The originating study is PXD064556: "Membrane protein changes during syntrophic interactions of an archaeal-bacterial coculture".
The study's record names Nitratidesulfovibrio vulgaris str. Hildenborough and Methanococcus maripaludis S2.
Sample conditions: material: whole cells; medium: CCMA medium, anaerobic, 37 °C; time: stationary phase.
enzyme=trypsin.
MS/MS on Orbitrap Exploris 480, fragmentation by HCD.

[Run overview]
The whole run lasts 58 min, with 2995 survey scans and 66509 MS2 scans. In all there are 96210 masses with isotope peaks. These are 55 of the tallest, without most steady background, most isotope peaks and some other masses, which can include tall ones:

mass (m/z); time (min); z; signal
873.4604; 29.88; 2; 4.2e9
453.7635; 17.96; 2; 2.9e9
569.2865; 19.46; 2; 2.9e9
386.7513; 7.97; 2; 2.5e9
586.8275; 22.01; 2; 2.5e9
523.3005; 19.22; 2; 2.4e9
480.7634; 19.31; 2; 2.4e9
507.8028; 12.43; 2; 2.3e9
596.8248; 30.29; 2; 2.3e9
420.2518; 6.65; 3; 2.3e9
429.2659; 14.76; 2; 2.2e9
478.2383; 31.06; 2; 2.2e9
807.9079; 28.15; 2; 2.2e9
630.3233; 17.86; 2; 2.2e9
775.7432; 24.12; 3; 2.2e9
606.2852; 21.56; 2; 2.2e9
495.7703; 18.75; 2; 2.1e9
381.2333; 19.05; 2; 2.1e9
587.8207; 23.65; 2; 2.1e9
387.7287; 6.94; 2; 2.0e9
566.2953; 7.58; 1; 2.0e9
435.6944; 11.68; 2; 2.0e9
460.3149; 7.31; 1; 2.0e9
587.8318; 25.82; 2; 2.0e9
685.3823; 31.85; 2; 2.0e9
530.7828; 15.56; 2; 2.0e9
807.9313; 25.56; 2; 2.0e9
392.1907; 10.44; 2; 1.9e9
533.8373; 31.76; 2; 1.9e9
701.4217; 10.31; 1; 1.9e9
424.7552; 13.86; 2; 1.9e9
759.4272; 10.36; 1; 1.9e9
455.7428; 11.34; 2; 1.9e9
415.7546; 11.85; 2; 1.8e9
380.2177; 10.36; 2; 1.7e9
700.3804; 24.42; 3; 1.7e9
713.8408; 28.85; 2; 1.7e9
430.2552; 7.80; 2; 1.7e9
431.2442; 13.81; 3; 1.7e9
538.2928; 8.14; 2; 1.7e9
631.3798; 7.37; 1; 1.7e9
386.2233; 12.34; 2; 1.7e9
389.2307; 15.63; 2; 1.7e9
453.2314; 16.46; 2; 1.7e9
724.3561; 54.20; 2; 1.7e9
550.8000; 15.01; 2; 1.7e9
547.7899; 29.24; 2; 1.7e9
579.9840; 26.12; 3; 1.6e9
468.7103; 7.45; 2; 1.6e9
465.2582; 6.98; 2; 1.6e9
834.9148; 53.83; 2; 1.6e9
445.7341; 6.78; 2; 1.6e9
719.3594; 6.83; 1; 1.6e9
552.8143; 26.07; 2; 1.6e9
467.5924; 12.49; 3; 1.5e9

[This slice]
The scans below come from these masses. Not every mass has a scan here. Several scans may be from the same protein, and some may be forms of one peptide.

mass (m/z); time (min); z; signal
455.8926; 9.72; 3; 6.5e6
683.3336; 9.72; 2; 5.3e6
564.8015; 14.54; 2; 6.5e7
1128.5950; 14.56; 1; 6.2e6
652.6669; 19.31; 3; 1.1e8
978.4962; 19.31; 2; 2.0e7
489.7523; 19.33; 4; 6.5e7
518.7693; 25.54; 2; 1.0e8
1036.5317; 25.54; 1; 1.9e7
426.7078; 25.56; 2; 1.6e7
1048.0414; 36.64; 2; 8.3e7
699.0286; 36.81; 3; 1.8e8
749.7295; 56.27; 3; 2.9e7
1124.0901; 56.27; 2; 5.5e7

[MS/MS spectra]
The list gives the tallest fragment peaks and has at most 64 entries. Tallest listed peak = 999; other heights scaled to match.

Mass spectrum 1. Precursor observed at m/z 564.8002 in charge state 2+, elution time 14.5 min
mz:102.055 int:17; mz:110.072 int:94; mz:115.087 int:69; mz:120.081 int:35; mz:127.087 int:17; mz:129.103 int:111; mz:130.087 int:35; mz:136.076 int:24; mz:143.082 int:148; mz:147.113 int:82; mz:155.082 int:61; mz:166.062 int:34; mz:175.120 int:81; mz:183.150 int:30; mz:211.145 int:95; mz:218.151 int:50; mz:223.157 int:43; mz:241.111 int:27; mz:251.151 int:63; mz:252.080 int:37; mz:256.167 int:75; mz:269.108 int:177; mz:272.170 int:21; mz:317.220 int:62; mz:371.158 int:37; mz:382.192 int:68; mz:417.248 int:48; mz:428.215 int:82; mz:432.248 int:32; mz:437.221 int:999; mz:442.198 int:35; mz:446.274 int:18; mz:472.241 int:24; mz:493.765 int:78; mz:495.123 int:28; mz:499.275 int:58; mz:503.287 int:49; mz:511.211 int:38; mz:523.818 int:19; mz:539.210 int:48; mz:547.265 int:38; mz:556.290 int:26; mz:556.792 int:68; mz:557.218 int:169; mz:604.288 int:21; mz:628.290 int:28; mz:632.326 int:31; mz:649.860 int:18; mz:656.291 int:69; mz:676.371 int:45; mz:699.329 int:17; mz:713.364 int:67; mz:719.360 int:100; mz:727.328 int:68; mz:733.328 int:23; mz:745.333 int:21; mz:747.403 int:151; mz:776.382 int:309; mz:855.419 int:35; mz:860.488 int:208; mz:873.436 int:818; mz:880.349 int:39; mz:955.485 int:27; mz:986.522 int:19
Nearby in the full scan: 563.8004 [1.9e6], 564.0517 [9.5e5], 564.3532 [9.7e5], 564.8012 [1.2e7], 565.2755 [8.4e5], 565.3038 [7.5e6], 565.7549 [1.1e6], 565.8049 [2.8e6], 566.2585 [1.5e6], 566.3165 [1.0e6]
Putative peptide: AALPGSEADVAK (0.99)
Source protein: FG-GAP repeat protein (DVU_3190, Q725K4, Nitratidesulfovibrio vulgaris)
Fragment assignments: E immonium (102.055), a2+ (115.087), internal-PG-CO (127.087), y1-H2O+ (129.103), y1-NH3+ (130.087), b2+ (143.082), y1+ (147.113), internal-PG (155.082), internal-LP-CO (183.150), internal-LP (211.145), y2+ (218.151), b3+ (256.167), y3+ (317.220), internal-PGSE (371.158), y9-H2O++ (428.215), y4+ (432.248), y9++ (437.221), internal-PGSEA (442.198), y10++ (493.765), y5+ (503.287), prec-NH3++ (556.290), y6+ (632.326), y7+ (719.360), y8+ (776.382), y9-H2O+ (855.419), y9+ (873.436), y10+ (986.522)

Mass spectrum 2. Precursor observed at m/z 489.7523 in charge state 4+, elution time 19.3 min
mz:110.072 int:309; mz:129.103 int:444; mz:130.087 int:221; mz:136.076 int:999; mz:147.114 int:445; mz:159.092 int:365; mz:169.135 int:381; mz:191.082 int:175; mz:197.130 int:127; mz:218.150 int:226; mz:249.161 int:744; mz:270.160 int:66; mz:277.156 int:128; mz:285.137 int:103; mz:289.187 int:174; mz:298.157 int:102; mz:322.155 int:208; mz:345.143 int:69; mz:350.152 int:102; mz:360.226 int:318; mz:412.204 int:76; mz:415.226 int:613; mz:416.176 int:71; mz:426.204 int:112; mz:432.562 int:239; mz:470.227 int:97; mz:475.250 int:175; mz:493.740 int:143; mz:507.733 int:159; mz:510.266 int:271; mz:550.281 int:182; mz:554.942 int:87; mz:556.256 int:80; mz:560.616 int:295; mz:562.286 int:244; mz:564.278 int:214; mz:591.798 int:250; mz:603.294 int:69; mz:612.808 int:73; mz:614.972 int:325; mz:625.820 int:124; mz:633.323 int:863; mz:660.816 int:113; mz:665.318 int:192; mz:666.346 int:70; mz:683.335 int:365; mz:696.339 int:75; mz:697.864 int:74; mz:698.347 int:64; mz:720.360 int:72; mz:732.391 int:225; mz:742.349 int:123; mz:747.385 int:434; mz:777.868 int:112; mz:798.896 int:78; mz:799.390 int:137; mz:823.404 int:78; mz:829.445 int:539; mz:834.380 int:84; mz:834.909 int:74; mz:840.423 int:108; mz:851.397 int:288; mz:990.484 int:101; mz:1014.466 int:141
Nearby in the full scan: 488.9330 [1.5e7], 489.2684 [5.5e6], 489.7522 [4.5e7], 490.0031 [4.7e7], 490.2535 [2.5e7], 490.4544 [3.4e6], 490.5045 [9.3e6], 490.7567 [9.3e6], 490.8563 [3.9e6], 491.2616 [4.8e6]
Putative peptide: LYWKDHFHPVASDAAAK (0.99)
Source protein: FG-GAP repeat protein (DVU_3190, Q725K4, Nitratidesulfovibrio vulgaris)
Fragment assignments: H immonium (110.072), y1-H2O+ (129.103), y1-NH3+ (130.087), Y immonium (136.076), y1+ (147.114), W immonium (159.092), internal-PV-CO (169.135), internal-PV (197.130), y2+ (218.150), a2+ (249.161), b2+ (277.156), internal-HF (285.137), y3+ (289.187), internal-YW-CO (322.155), internal-ASDA (345.143), internal-YW (350.152), y4+ (360.226), y9++ (415.226), internal-PVASD (470.227), y5+ (475.250), y15+++ (560.616), y6+ (562.286), b8++ (564.278), b9++ (612.808), y16+++ (614.972), y12++ (625.820), y7+ (633.323), y13++ (683.335), b11++ (697.864), y8+ (732.391), y14++ (747.385), y9+ (829.445), y15++ (840.423), b7+ (990.484)

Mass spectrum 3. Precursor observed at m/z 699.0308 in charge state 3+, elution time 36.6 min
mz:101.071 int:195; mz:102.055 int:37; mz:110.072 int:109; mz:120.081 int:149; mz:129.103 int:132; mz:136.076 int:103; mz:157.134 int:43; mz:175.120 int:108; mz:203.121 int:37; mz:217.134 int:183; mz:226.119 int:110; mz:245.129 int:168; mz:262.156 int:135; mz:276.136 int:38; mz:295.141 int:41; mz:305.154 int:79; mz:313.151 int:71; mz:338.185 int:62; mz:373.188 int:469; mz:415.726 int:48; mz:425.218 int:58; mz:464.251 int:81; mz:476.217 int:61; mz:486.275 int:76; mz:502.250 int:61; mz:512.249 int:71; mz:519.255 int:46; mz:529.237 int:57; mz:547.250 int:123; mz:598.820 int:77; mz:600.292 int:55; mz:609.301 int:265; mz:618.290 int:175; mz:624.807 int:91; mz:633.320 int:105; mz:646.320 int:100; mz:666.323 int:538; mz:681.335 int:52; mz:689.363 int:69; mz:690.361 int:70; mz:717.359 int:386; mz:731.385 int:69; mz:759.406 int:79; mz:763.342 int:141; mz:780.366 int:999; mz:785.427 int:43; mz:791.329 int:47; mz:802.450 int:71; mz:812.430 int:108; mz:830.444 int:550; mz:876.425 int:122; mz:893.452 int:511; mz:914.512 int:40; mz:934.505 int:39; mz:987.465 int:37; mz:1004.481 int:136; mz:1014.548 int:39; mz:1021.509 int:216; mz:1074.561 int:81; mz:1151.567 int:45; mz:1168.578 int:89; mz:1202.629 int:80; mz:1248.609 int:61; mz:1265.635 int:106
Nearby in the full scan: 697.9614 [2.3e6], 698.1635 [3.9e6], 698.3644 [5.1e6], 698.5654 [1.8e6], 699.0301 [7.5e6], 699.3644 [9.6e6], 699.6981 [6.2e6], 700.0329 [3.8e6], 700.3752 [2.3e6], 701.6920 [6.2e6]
Putative peptide: APQSYAVLPFQINGPSSYR (0.99)
Source protein: FG-GAP repeat protein (DVU_3190, Q725K4, Nitratidesulfovibrio vulgaris)
Fragment assignments: Q immonium (101.071), F immonium (120.081), Y immonium (136.076), y1+ (175.120), internal-PF-CO (217.134), internal-PQ (226.119), internal-PF (245.129), internal-FQ (276.136), internal-PQS-H2O (295.141), y5++ (305.154), internal-PQS (313.151), y2+ (338.185), internal-PFQ (373.188), y3+ (425.218), internal-PQSY (476.217), internal-LPFQ (486.275), y9-H2O++ (502.250), y4+ (512.249), a5+ (519.255), b5-H2O+ (529.237), b5+ (547.250), y5+ (609.301), b6+ (618.290), y11-NH3++ (624.807), y11++ (633.320), internal-PQSYAV (646.320), y6+ (666.323), a7+ (689.363), b7+ (717.359), y7-NH3+ (763.342), y7+ (780.366), a8+ (802.450), b8-H2O+ (812.430), b8+ (830.444), y8-NH3+ (876.425), y8+ (893.452), y9-NH3+ (1004.481), y9+ (1021.509), b10+ (1074.561), y10+ (1168.578), b11+ (1202.629), y11-NH3+ (1248.609), y11+ (1265.635)

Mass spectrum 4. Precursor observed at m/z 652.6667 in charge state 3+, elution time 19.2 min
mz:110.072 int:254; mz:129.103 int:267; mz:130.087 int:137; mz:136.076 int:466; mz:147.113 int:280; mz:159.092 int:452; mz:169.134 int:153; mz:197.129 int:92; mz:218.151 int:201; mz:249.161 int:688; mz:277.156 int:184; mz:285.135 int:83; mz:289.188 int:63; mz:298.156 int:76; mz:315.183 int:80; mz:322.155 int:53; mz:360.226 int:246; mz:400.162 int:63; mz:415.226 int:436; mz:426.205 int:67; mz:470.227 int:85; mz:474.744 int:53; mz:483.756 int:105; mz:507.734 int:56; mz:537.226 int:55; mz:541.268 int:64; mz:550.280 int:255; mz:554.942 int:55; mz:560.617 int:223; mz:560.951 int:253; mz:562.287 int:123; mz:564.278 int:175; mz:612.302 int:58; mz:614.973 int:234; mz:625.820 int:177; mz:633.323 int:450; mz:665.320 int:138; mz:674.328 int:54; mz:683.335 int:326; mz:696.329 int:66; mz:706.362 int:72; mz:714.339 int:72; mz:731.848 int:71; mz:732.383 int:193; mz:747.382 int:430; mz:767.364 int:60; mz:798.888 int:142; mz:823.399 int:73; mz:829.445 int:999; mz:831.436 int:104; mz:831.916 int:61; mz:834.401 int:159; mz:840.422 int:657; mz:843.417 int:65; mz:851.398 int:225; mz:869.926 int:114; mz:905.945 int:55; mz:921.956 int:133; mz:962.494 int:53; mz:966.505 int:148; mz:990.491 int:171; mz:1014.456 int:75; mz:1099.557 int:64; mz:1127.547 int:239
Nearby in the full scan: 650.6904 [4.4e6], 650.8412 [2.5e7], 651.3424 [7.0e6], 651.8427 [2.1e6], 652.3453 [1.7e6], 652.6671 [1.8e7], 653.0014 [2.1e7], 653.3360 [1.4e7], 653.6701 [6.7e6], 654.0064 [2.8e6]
The same neutral mass as scan 2, at another charge and at about the same time. Shared peaks include that scan's y9+, y9++, y12++, y13++, y14++, y15++, y15+++ and y16+++.
Putative peptide: LYWKDHFHPVASDAAAK (0.99)
Source protein: FG-GAP repeat protein (DVU_3190, Q725K4, Nitratidesulfovibrio vulgaris)
Fragment assignments: H immonium (110.072), y1-H2O+ (129.103), y1-NH3+ (130.087), Y immonium (136.076), y1+ (147.113), W immonium (159.092), internal-PV-CO (169.134), internal-PV (197.129), y2+ (218.151), a2+ (249.161), b2+ (277.156), internal-HF (285.135), y3+ (289.188), internal-WK (315.183), y4+ (360.226), internal-DHF (400.162), y9++ (415.226), internal-PVASD (470.227), y10++ (483.756), internal-DHFH (537.226), internal-PVASDA (541.268), y15+++ (560.617), y15+++ isotope (560.951), y6+ (562.287), b8++ (564.278), y16+++ (614.973), y12++ (625.820), y7+ (633.323), y13-H2O++ (674.328), y13++ (683.335), b5+ (706.362), y14++ (747.382), b13++ (798.888), y9+ (829.445), y15-NH3++ (831.916), b14++ (834.401), y15++ (840.422), b6+ (843.417), b15++ (869.926), y16++ (921.956), a7+ (962.494), y10+ (966.505), b7+ (990.491), a8+ (1099.557), b8+ (1127.547)

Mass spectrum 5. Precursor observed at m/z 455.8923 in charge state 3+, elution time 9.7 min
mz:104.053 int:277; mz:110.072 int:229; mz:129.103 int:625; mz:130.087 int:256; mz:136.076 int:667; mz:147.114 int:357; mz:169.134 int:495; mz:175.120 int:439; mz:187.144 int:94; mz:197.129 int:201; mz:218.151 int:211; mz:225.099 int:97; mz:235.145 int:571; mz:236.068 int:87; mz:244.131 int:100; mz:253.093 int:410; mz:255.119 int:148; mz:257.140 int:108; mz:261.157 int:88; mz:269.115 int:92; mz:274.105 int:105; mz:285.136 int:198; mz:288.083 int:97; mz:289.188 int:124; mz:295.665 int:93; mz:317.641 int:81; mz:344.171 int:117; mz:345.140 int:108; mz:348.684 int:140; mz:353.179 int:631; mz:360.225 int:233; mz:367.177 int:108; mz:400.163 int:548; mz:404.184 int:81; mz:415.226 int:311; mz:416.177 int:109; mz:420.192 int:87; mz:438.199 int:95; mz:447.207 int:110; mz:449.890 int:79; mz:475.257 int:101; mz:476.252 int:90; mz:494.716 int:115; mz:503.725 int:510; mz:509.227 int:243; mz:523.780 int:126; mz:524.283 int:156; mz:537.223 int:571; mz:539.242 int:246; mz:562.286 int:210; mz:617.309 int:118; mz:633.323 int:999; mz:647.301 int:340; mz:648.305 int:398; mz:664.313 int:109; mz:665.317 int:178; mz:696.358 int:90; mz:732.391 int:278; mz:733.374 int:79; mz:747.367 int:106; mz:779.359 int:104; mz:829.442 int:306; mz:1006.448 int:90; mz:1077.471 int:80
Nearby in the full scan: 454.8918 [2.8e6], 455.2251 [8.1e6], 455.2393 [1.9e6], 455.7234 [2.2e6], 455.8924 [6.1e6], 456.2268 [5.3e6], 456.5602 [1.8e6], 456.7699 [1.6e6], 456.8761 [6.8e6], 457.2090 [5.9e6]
Relative to scan 4, this peptide measures about 590.32 Da lighter. Recurring here: that scan's y1+, y2+, y3+, y4+, y6+, y7+, y9+ and y9++. Moved by the same mass, divided by the ion's charge: that scan's b6+ to 253.093 (b2+ here), b7+ to 400.163 (b3+ here), b8+ to 537.223 (b4+ here), b8++ to 269.115 (b4++ here), b13++ to 503.725 (b9++ here).
Putative peptide: DHFHPVASDAAAK (0.99)
Source protein: FG-GAP repeat protein (DVU_3190, Q725K4, Nitratidesulfovibrio vulgaris)
Fragment assignments: H immonium (110.072), y1-H2O+ (129.103), y1-NH3+ (130.087), y1+ (147.114), internal-PV-CO (169.134), internal-PV (197.129), y2+ (218.151), a2+ (225.099), b2+ (253.093), internal-HF-CO (257.140), b4++ (269.115), internal-ASD (274.105), internal-HF (285.136), y3+ (289.188), b5++ (317.641), internal-ASDA (345.140), y4+ (360.225), b6++ (367.177), b3+ (400.163), y9++ (415.226), prec-H2O+++ (449.890), y5+ (475.257), b9-H2O++ (494.716), b9++ (503.725), a4+ (509.227), b4+ (537.223), b10++ (539.242), y6+ (562.286), y12-NH3++ (617.309), y7+ (633.323), y8+ (732.391), y9+ (829.442), b9+ (1006.448), b10+ (1077.471)

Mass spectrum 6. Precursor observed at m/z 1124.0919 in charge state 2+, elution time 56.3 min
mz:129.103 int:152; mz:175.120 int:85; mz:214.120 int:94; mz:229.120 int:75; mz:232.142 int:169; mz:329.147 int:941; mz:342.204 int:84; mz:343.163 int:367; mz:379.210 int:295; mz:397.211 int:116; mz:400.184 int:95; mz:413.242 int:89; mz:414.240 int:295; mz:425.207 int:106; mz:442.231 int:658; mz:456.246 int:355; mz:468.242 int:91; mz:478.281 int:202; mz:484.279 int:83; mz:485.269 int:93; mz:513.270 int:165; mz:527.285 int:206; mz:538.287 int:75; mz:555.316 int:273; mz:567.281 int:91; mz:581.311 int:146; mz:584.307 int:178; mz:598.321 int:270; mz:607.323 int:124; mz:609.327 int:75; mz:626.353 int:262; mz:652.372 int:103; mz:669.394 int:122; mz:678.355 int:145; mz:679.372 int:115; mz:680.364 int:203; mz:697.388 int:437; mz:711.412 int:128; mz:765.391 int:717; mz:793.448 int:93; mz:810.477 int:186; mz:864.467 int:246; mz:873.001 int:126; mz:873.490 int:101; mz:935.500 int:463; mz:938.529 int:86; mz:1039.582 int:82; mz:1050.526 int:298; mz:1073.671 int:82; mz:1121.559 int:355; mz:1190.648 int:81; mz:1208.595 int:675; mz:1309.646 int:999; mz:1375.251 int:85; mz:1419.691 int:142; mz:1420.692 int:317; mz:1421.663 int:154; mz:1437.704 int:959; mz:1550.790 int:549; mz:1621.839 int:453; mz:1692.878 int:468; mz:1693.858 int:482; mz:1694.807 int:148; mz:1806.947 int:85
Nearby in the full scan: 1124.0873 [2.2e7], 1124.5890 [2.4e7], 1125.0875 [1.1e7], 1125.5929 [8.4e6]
Putative peptide: VNDLIAALQTSADAVSAEVFGR (0.98)
Source protein: FG-GAP repeat protein (DVU_3190, Q725K4, Nitratidesulfovibrio vulgaris)
Fragment assignments: y1+ (175.120), b2+ (214.120), internal-DL (229.120), y2+ (232.142), b3+ (329.147), internal-DLI (342.204), internal-NDL (343.163), y3+ (379.210), internal-DLIA (413.242), a4+ (414.240), b4-NH3+ (425.207), b4+ (442.231), internal-NDLI (456.246), y4+ (478.281), b5-NH3+ (538.287), b5+ (555.316), y5+ (607.323), b6-NH3+ (609.327), b6+ (626.353), a7+ (669.394), y6+ (678.355), b7-NH3+ (680.364), b7+ (697.388), y7+ (765.391), b8-NH3+ (793.448), b8+ (810.477), y8+ (864.467), y9+ (935.500), b9+ (938.529), b10+ (1039.582), y10+ (1050.526), y11+ (1121.559), y12+ (1208.595), y13+ (1309.646), y14-H2O+ (1419.691), y14+ (1437.704), y15+ (1550.790), y16+ (1621.839), y17+ (1692.878)

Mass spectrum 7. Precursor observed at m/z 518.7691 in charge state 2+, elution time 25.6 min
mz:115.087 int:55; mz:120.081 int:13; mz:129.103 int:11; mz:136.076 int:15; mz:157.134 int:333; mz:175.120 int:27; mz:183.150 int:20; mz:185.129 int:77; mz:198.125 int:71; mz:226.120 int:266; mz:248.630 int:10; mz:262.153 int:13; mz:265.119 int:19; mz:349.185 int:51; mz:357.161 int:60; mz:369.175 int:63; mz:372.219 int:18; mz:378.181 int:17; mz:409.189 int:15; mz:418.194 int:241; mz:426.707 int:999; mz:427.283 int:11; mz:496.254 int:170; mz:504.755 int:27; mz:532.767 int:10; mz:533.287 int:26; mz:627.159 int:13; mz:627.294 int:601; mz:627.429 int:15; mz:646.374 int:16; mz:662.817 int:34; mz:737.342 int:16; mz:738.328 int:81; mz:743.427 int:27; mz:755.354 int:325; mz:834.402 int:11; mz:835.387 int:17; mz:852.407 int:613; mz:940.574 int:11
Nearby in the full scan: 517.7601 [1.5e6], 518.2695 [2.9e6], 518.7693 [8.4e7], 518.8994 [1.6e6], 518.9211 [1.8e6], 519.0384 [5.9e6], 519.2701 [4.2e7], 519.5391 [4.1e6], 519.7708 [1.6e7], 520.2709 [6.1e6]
Putative peptide: AIPQMFSSR (0.99)
Source protein: FG-GAP repeat protein (DVU_3190, Q725K4, Nitratidesulfovibrio vulgaris)
Fragment assignments: F immonium (120.081), a2+ (157.134), y1+ (175.120), b2+ (185.129), internal-PQ-CO (198.125), internal-PQ (226.120), y4++ (248.630), y2+ (262.153), y3+ (349.185), internal-PQM (357.161), y6-H2O++ (369.175), y6++ (378.181), y7-NH3++ (418.194), y7++ (426.707), y4+ (496.254), y5+ (627.294), y6-H2O+ (737.342), y6-NH3+ (738.328), y6+ (755.354), y7-H2O+ (834.402), y7-NH3+ (835.387), y7+ (852.407)

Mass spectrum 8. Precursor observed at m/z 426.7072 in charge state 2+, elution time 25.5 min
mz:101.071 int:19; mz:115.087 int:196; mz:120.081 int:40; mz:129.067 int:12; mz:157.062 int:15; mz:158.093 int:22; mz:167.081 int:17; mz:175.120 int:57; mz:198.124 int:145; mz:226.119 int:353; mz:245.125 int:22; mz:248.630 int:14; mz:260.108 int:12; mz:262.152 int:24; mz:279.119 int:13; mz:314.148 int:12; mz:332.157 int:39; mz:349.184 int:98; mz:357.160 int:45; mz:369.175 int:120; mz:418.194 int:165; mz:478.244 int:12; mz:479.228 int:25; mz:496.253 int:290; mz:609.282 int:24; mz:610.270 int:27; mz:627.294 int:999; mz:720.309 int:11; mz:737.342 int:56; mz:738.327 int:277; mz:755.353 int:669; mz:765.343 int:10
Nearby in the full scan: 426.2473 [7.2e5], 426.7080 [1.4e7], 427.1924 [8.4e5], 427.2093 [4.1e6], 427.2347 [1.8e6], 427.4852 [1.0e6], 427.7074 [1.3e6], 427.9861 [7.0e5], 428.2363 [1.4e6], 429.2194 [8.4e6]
Relative to scan 7, the neutral mass is about 184.12 Da lighter. The two peak together, so the shorter may have broken off the longer in the ion source. The peaks in common include that scan's y1+, y2+, y3+, y4+, y4++, y5+ and y6+.
Putative peptide: PQMFSSR (0.99)
Source protein: FG-GAP repeat protein (DVU_3190, Q725K4, Nitratidesulfovibrio vulgaris)
Fragment assignments: Q immonium (101.071), F immonium (120.081), y1-NH3+ (158.093), y1+ (175.120), a2+ (198.124), b2+ (226.119), y2-NH3+ (245.125), y4++ (248.630), internal-QM (260.108), y2+ (262.152), internal-MF (279.119), y5++ (314.148), y3-NH3+ (332.157), y3+ (349.184), b3+ (357.160), y6-H2O++ (369.175), prec-NH3++ (418.194), y4-H2O+ (478.244), y4-NH3+ (479.228), y4+ (496.253), y5-H2O+ (609.282), y5-NH3+ (610.270), y5+ (627.294), y6-H2O+ (737.342), y6-NH3+ (738.327), y6+ (755.353)

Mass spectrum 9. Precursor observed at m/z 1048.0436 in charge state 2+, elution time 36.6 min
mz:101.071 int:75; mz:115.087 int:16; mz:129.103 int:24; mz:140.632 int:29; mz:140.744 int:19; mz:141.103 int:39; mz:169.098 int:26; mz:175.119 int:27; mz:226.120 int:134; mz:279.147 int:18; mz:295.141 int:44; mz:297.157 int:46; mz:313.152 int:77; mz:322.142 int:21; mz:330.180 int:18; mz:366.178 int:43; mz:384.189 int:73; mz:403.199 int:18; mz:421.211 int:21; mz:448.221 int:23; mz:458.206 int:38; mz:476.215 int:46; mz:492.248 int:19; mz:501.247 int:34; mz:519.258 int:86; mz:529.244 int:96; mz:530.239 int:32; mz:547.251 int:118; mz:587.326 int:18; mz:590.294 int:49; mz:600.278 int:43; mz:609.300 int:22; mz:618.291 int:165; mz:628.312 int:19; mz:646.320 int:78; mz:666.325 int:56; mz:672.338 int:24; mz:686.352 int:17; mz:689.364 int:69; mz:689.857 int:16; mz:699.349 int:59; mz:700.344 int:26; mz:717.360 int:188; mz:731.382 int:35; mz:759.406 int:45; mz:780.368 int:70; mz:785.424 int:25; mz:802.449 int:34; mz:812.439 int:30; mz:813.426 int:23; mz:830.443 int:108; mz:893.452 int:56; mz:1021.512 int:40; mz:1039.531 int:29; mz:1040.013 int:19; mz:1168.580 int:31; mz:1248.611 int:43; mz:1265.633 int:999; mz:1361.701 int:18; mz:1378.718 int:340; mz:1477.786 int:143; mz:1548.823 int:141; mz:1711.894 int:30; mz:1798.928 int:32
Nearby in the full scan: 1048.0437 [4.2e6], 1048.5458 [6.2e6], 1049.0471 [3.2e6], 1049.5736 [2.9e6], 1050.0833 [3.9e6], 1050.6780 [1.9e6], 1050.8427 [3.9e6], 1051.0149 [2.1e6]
Same neutral mass as scan 3, at another charge and at about the same time. The peaks in common include scan 3's y1+, y5+, y6+, y7+, y8+, y9+, y10+ and y11+.
Putative peptide: APQSYAVLPFQINGPSSYR (0.99)
Source protein: FG-GAP repeat protein (DVU_3190, Q725K4, Nitratidesulfovibrio vulgaris)
Fragment assignments: Q immonium (101.071), a2+ (141.103), b2+ (169.098), y1+ (175.119), internal-PQ (226.120), b3-H2O+ (279.147), internal-PQS-H2O (295.141), b3+ (297.157), internal-PQS (313.152), internal-SYA (322.142), b4-H2O+ (366.178), b4+ (384.189), internal-SYAV (421.211), internal-PQSY (476.215), a5+ (519.258), b5-H2O+ (529.244), b5+ (547.251), a6+ (590.294), b6-H2O+ (600.278), y5+ (609.300), b6+ (618.291), internal-PQSYAV (646.320), y6+ (666.325), a7+ (689.364), y12++ (689.857), b7-H2O+ (699.349), b7+ (717.360), y7+ (780.368), a8+ (802.449), b8-H2O+ (812.439), b8+ (830.443), y8+ (893.452), y9+ (1021.512), prec-NH3++ (1039.531), y10+ (1168.580), y11-NH3+ (1248.611), y11+ (1265.633), y12-NH3+ (1361.701), y12+ (1378.718), y13+ (1477.786), y14+ (1548.823), y15+ (1711.894), y16+ (1798.928)

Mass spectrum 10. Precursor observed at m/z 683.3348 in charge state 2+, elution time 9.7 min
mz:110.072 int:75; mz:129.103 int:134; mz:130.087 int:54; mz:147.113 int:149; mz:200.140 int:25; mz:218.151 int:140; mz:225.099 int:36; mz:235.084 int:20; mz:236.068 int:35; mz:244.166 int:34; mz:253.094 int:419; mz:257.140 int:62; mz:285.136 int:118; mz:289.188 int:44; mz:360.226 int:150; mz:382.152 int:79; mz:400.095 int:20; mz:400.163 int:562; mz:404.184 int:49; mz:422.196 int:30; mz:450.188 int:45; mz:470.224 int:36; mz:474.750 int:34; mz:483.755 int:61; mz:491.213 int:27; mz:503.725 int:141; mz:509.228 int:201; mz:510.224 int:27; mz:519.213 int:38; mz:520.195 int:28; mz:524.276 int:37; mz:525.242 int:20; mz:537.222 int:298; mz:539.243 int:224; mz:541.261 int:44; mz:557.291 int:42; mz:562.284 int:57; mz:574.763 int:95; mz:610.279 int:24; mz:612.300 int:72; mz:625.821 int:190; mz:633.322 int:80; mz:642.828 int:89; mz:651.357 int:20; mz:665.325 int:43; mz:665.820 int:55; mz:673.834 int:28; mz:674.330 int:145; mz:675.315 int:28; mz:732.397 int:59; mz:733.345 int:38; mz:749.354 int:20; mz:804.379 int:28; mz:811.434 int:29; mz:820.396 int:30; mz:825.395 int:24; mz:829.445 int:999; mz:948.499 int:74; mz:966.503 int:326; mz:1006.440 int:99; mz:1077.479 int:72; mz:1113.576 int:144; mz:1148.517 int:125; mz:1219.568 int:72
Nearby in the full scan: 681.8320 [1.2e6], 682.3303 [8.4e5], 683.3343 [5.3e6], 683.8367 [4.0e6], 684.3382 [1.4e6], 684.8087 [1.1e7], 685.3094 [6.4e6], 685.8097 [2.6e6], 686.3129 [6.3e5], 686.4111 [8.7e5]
The same neutral mass as scan 5, at another charge and at about the same time. Recurring here: that scan's y1+, y2+, y3+, y4+, y6+, y7+, y8+ and y9+.
Putative peptide: DHFHPVASDAAAK (0.99)
Source protein: FG-GAP repeat protein (DVU_3190, Q725K4, Nitratidesulfovibrio vulgaris)
Fragment assignments: H immonium (110.072), y1-H2O+ (129.103), y1-NH3+ (130.087), y1+ (147.113), y2-H2O+ (200.140), y2+ (218.151), a2+ (225.099), b2-H2O+ (235.084), b2+ (253.094), internal-HF-CO (257.140), internal-HF (285.136), y3+ (289.188), y4+ (360.226), b3-H2O+ (382.152), b3+ (400.163), internal-HFH (422.196), internal-PVASD (470.224), y10-H2O++ (474.750), y10++ (483.755), b9++ (503.725), a4+ (509.228), b4-H2O+ (519.213), b4+ (537.222), b10++ (539.243), internal-PVASDA (541.261), y11++ (557.291), y6+ (562.284), b11++ (574.763), b12++ (610.279), y12++ (625.821), y7+ (633.322), prec-H2O++ (674.330), y8+ (732.397), b6+ (733.345), b7+ (804.379), y9-H2O+ (811.434), y9+ (829.445), y10-H2O+ (948.499), y10+ (966.503), b9+ (1006.440), b10+ (1077.479), y11+ (1113.576), b11+ (1148.517)

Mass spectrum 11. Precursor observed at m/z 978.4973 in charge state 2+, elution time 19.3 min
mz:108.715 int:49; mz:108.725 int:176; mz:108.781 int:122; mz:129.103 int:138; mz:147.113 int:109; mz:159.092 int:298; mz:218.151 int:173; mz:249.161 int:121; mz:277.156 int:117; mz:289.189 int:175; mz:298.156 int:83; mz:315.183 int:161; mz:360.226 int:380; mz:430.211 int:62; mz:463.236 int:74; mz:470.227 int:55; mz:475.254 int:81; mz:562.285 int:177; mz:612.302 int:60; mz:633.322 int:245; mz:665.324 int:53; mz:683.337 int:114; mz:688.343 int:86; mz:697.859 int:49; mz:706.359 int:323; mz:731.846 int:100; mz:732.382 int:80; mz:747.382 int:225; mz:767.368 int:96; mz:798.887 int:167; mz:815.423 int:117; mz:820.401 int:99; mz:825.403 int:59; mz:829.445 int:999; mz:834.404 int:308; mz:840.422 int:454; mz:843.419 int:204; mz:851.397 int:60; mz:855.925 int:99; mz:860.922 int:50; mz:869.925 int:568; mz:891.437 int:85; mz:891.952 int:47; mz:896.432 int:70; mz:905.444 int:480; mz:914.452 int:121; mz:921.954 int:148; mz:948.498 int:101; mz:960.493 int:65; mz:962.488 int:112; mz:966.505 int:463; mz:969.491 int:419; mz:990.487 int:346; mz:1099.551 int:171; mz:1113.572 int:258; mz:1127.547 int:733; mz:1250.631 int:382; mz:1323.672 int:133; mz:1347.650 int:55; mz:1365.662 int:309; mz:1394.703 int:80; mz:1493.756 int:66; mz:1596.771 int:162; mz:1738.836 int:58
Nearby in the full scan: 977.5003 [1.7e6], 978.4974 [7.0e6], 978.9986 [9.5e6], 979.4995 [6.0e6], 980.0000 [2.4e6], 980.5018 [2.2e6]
The same neutral mass as scan 2, at another charge and at about the same time. The peaks in common include that scan's y4+, y5+, y6+, y7+, y9+, y13++, y14++ and y15++.
Putative peptide: LYWKDHFHPVASDAAAK (0.99)
Source protein: FG-GAP repeat protein (DVU_3190, Q725K4, Nitratidesulfovibrio vulgaris)
Fragment assignments: y1-H2O+ (129.103), y1+ (147.113), W immonium (159.092), y2+ (218.151), a2+ (249.161), b2+ (277.156), y3+ (289.189), internal-WK (315.183), y4+ (360.226), internal-WKD (430.211), b3+ (463.236), internal-PVASD (470.227), y5+ (475.254), y6+ (562.285), y7+ (633.322), y13++ (683.337), b5-H2O+ (688.343), b11++ (697.859), b5+ (706.359), y14++ (747.382), b13++ (798.887), a6+ (815.423), b6-H2O+ (825.403), y9+ (829.445), b14++ (834.404), y15++ (840.422), b6+ (843.419), b15-H2O++ (860.922), b15++ (869.925), b16-H2O++ (896.432), b16++ (905.444), y16++ (921.954), y10-H2O+ (948.498), a7+ (962.488), y10+ (966.505), prec-H2O++ (969.491), b7+ (990.487), a8+ (1099.551), y11+ (1113.572), b8+ (1127.547), y12+ (1250.631), b10+ (1323.672), y13-H2O+ (1347.650), y13+ (1365.662), b11+ (1394.703), y14+ (1493.756), b13+ (1596.771), b15+ (1738.836)

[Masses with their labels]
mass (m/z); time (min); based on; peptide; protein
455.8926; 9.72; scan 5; DHFHPVASDAAAK; FG-GAP repeat protein (Q725K4)
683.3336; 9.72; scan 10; DHFHPVASDAAAK; FG-GAP repeat protein (Q725K4)
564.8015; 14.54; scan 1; AALPGSEADVAK; FG-GAP repeat protein (Q725K4)
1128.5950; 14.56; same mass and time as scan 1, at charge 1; AALPGSEADVAK; FG-GAP repeat protein (Q725K4)
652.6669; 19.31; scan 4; LYWKDHFHPVASDAAAK; FG-GAP repeat protein (Q725K4)
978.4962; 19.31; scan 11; LYWKDHFHPVASDAAAK; FG-GAP repeat protein (Q725K4)
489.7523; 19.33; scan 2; LYWKDHFHPVASDAAAK; FG-GAP repeat protein (Q725K4)
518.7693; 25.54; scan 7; AIPQMFSSR; FG-GAP repeat protein (Q725K4)
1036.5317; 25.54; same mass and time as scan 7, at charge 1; AIPQMFSSR; FG-GAP repeat protein (Q725K4)
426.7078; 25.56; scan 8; PQMFSSR; FG-GAP repeat protein (Q725K4)
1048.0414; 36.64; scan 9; APQSYAVLPFQINGPSSYR; FG-GAP repeat protein (Q725K4)
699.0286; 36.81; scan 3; APQSYAVLPFQINGPSSYR; FG-GAP repeat protein (Q725K4)
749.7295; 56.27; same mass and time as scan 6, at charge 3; VNDLIAALQTSADAVSAEVFGR; FG-GAP repeat protein (Q725K4)
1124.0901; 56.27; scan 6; VNDLIAALQTSADAVSAEVFGR; FG-GAP repeat protein (Q725K4)

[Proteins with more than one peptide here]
- Scans 1, 2, 3, 4, 5, 6, 7, 8, 9, 10 and 11: 7 peptides of FG-GAP repeat protein (DVU_3190, Q725K4, Nitratidesulfovibrio vulgaris). These scans cover residues 25-43, 48-85 and 129-150 of its 555 residues.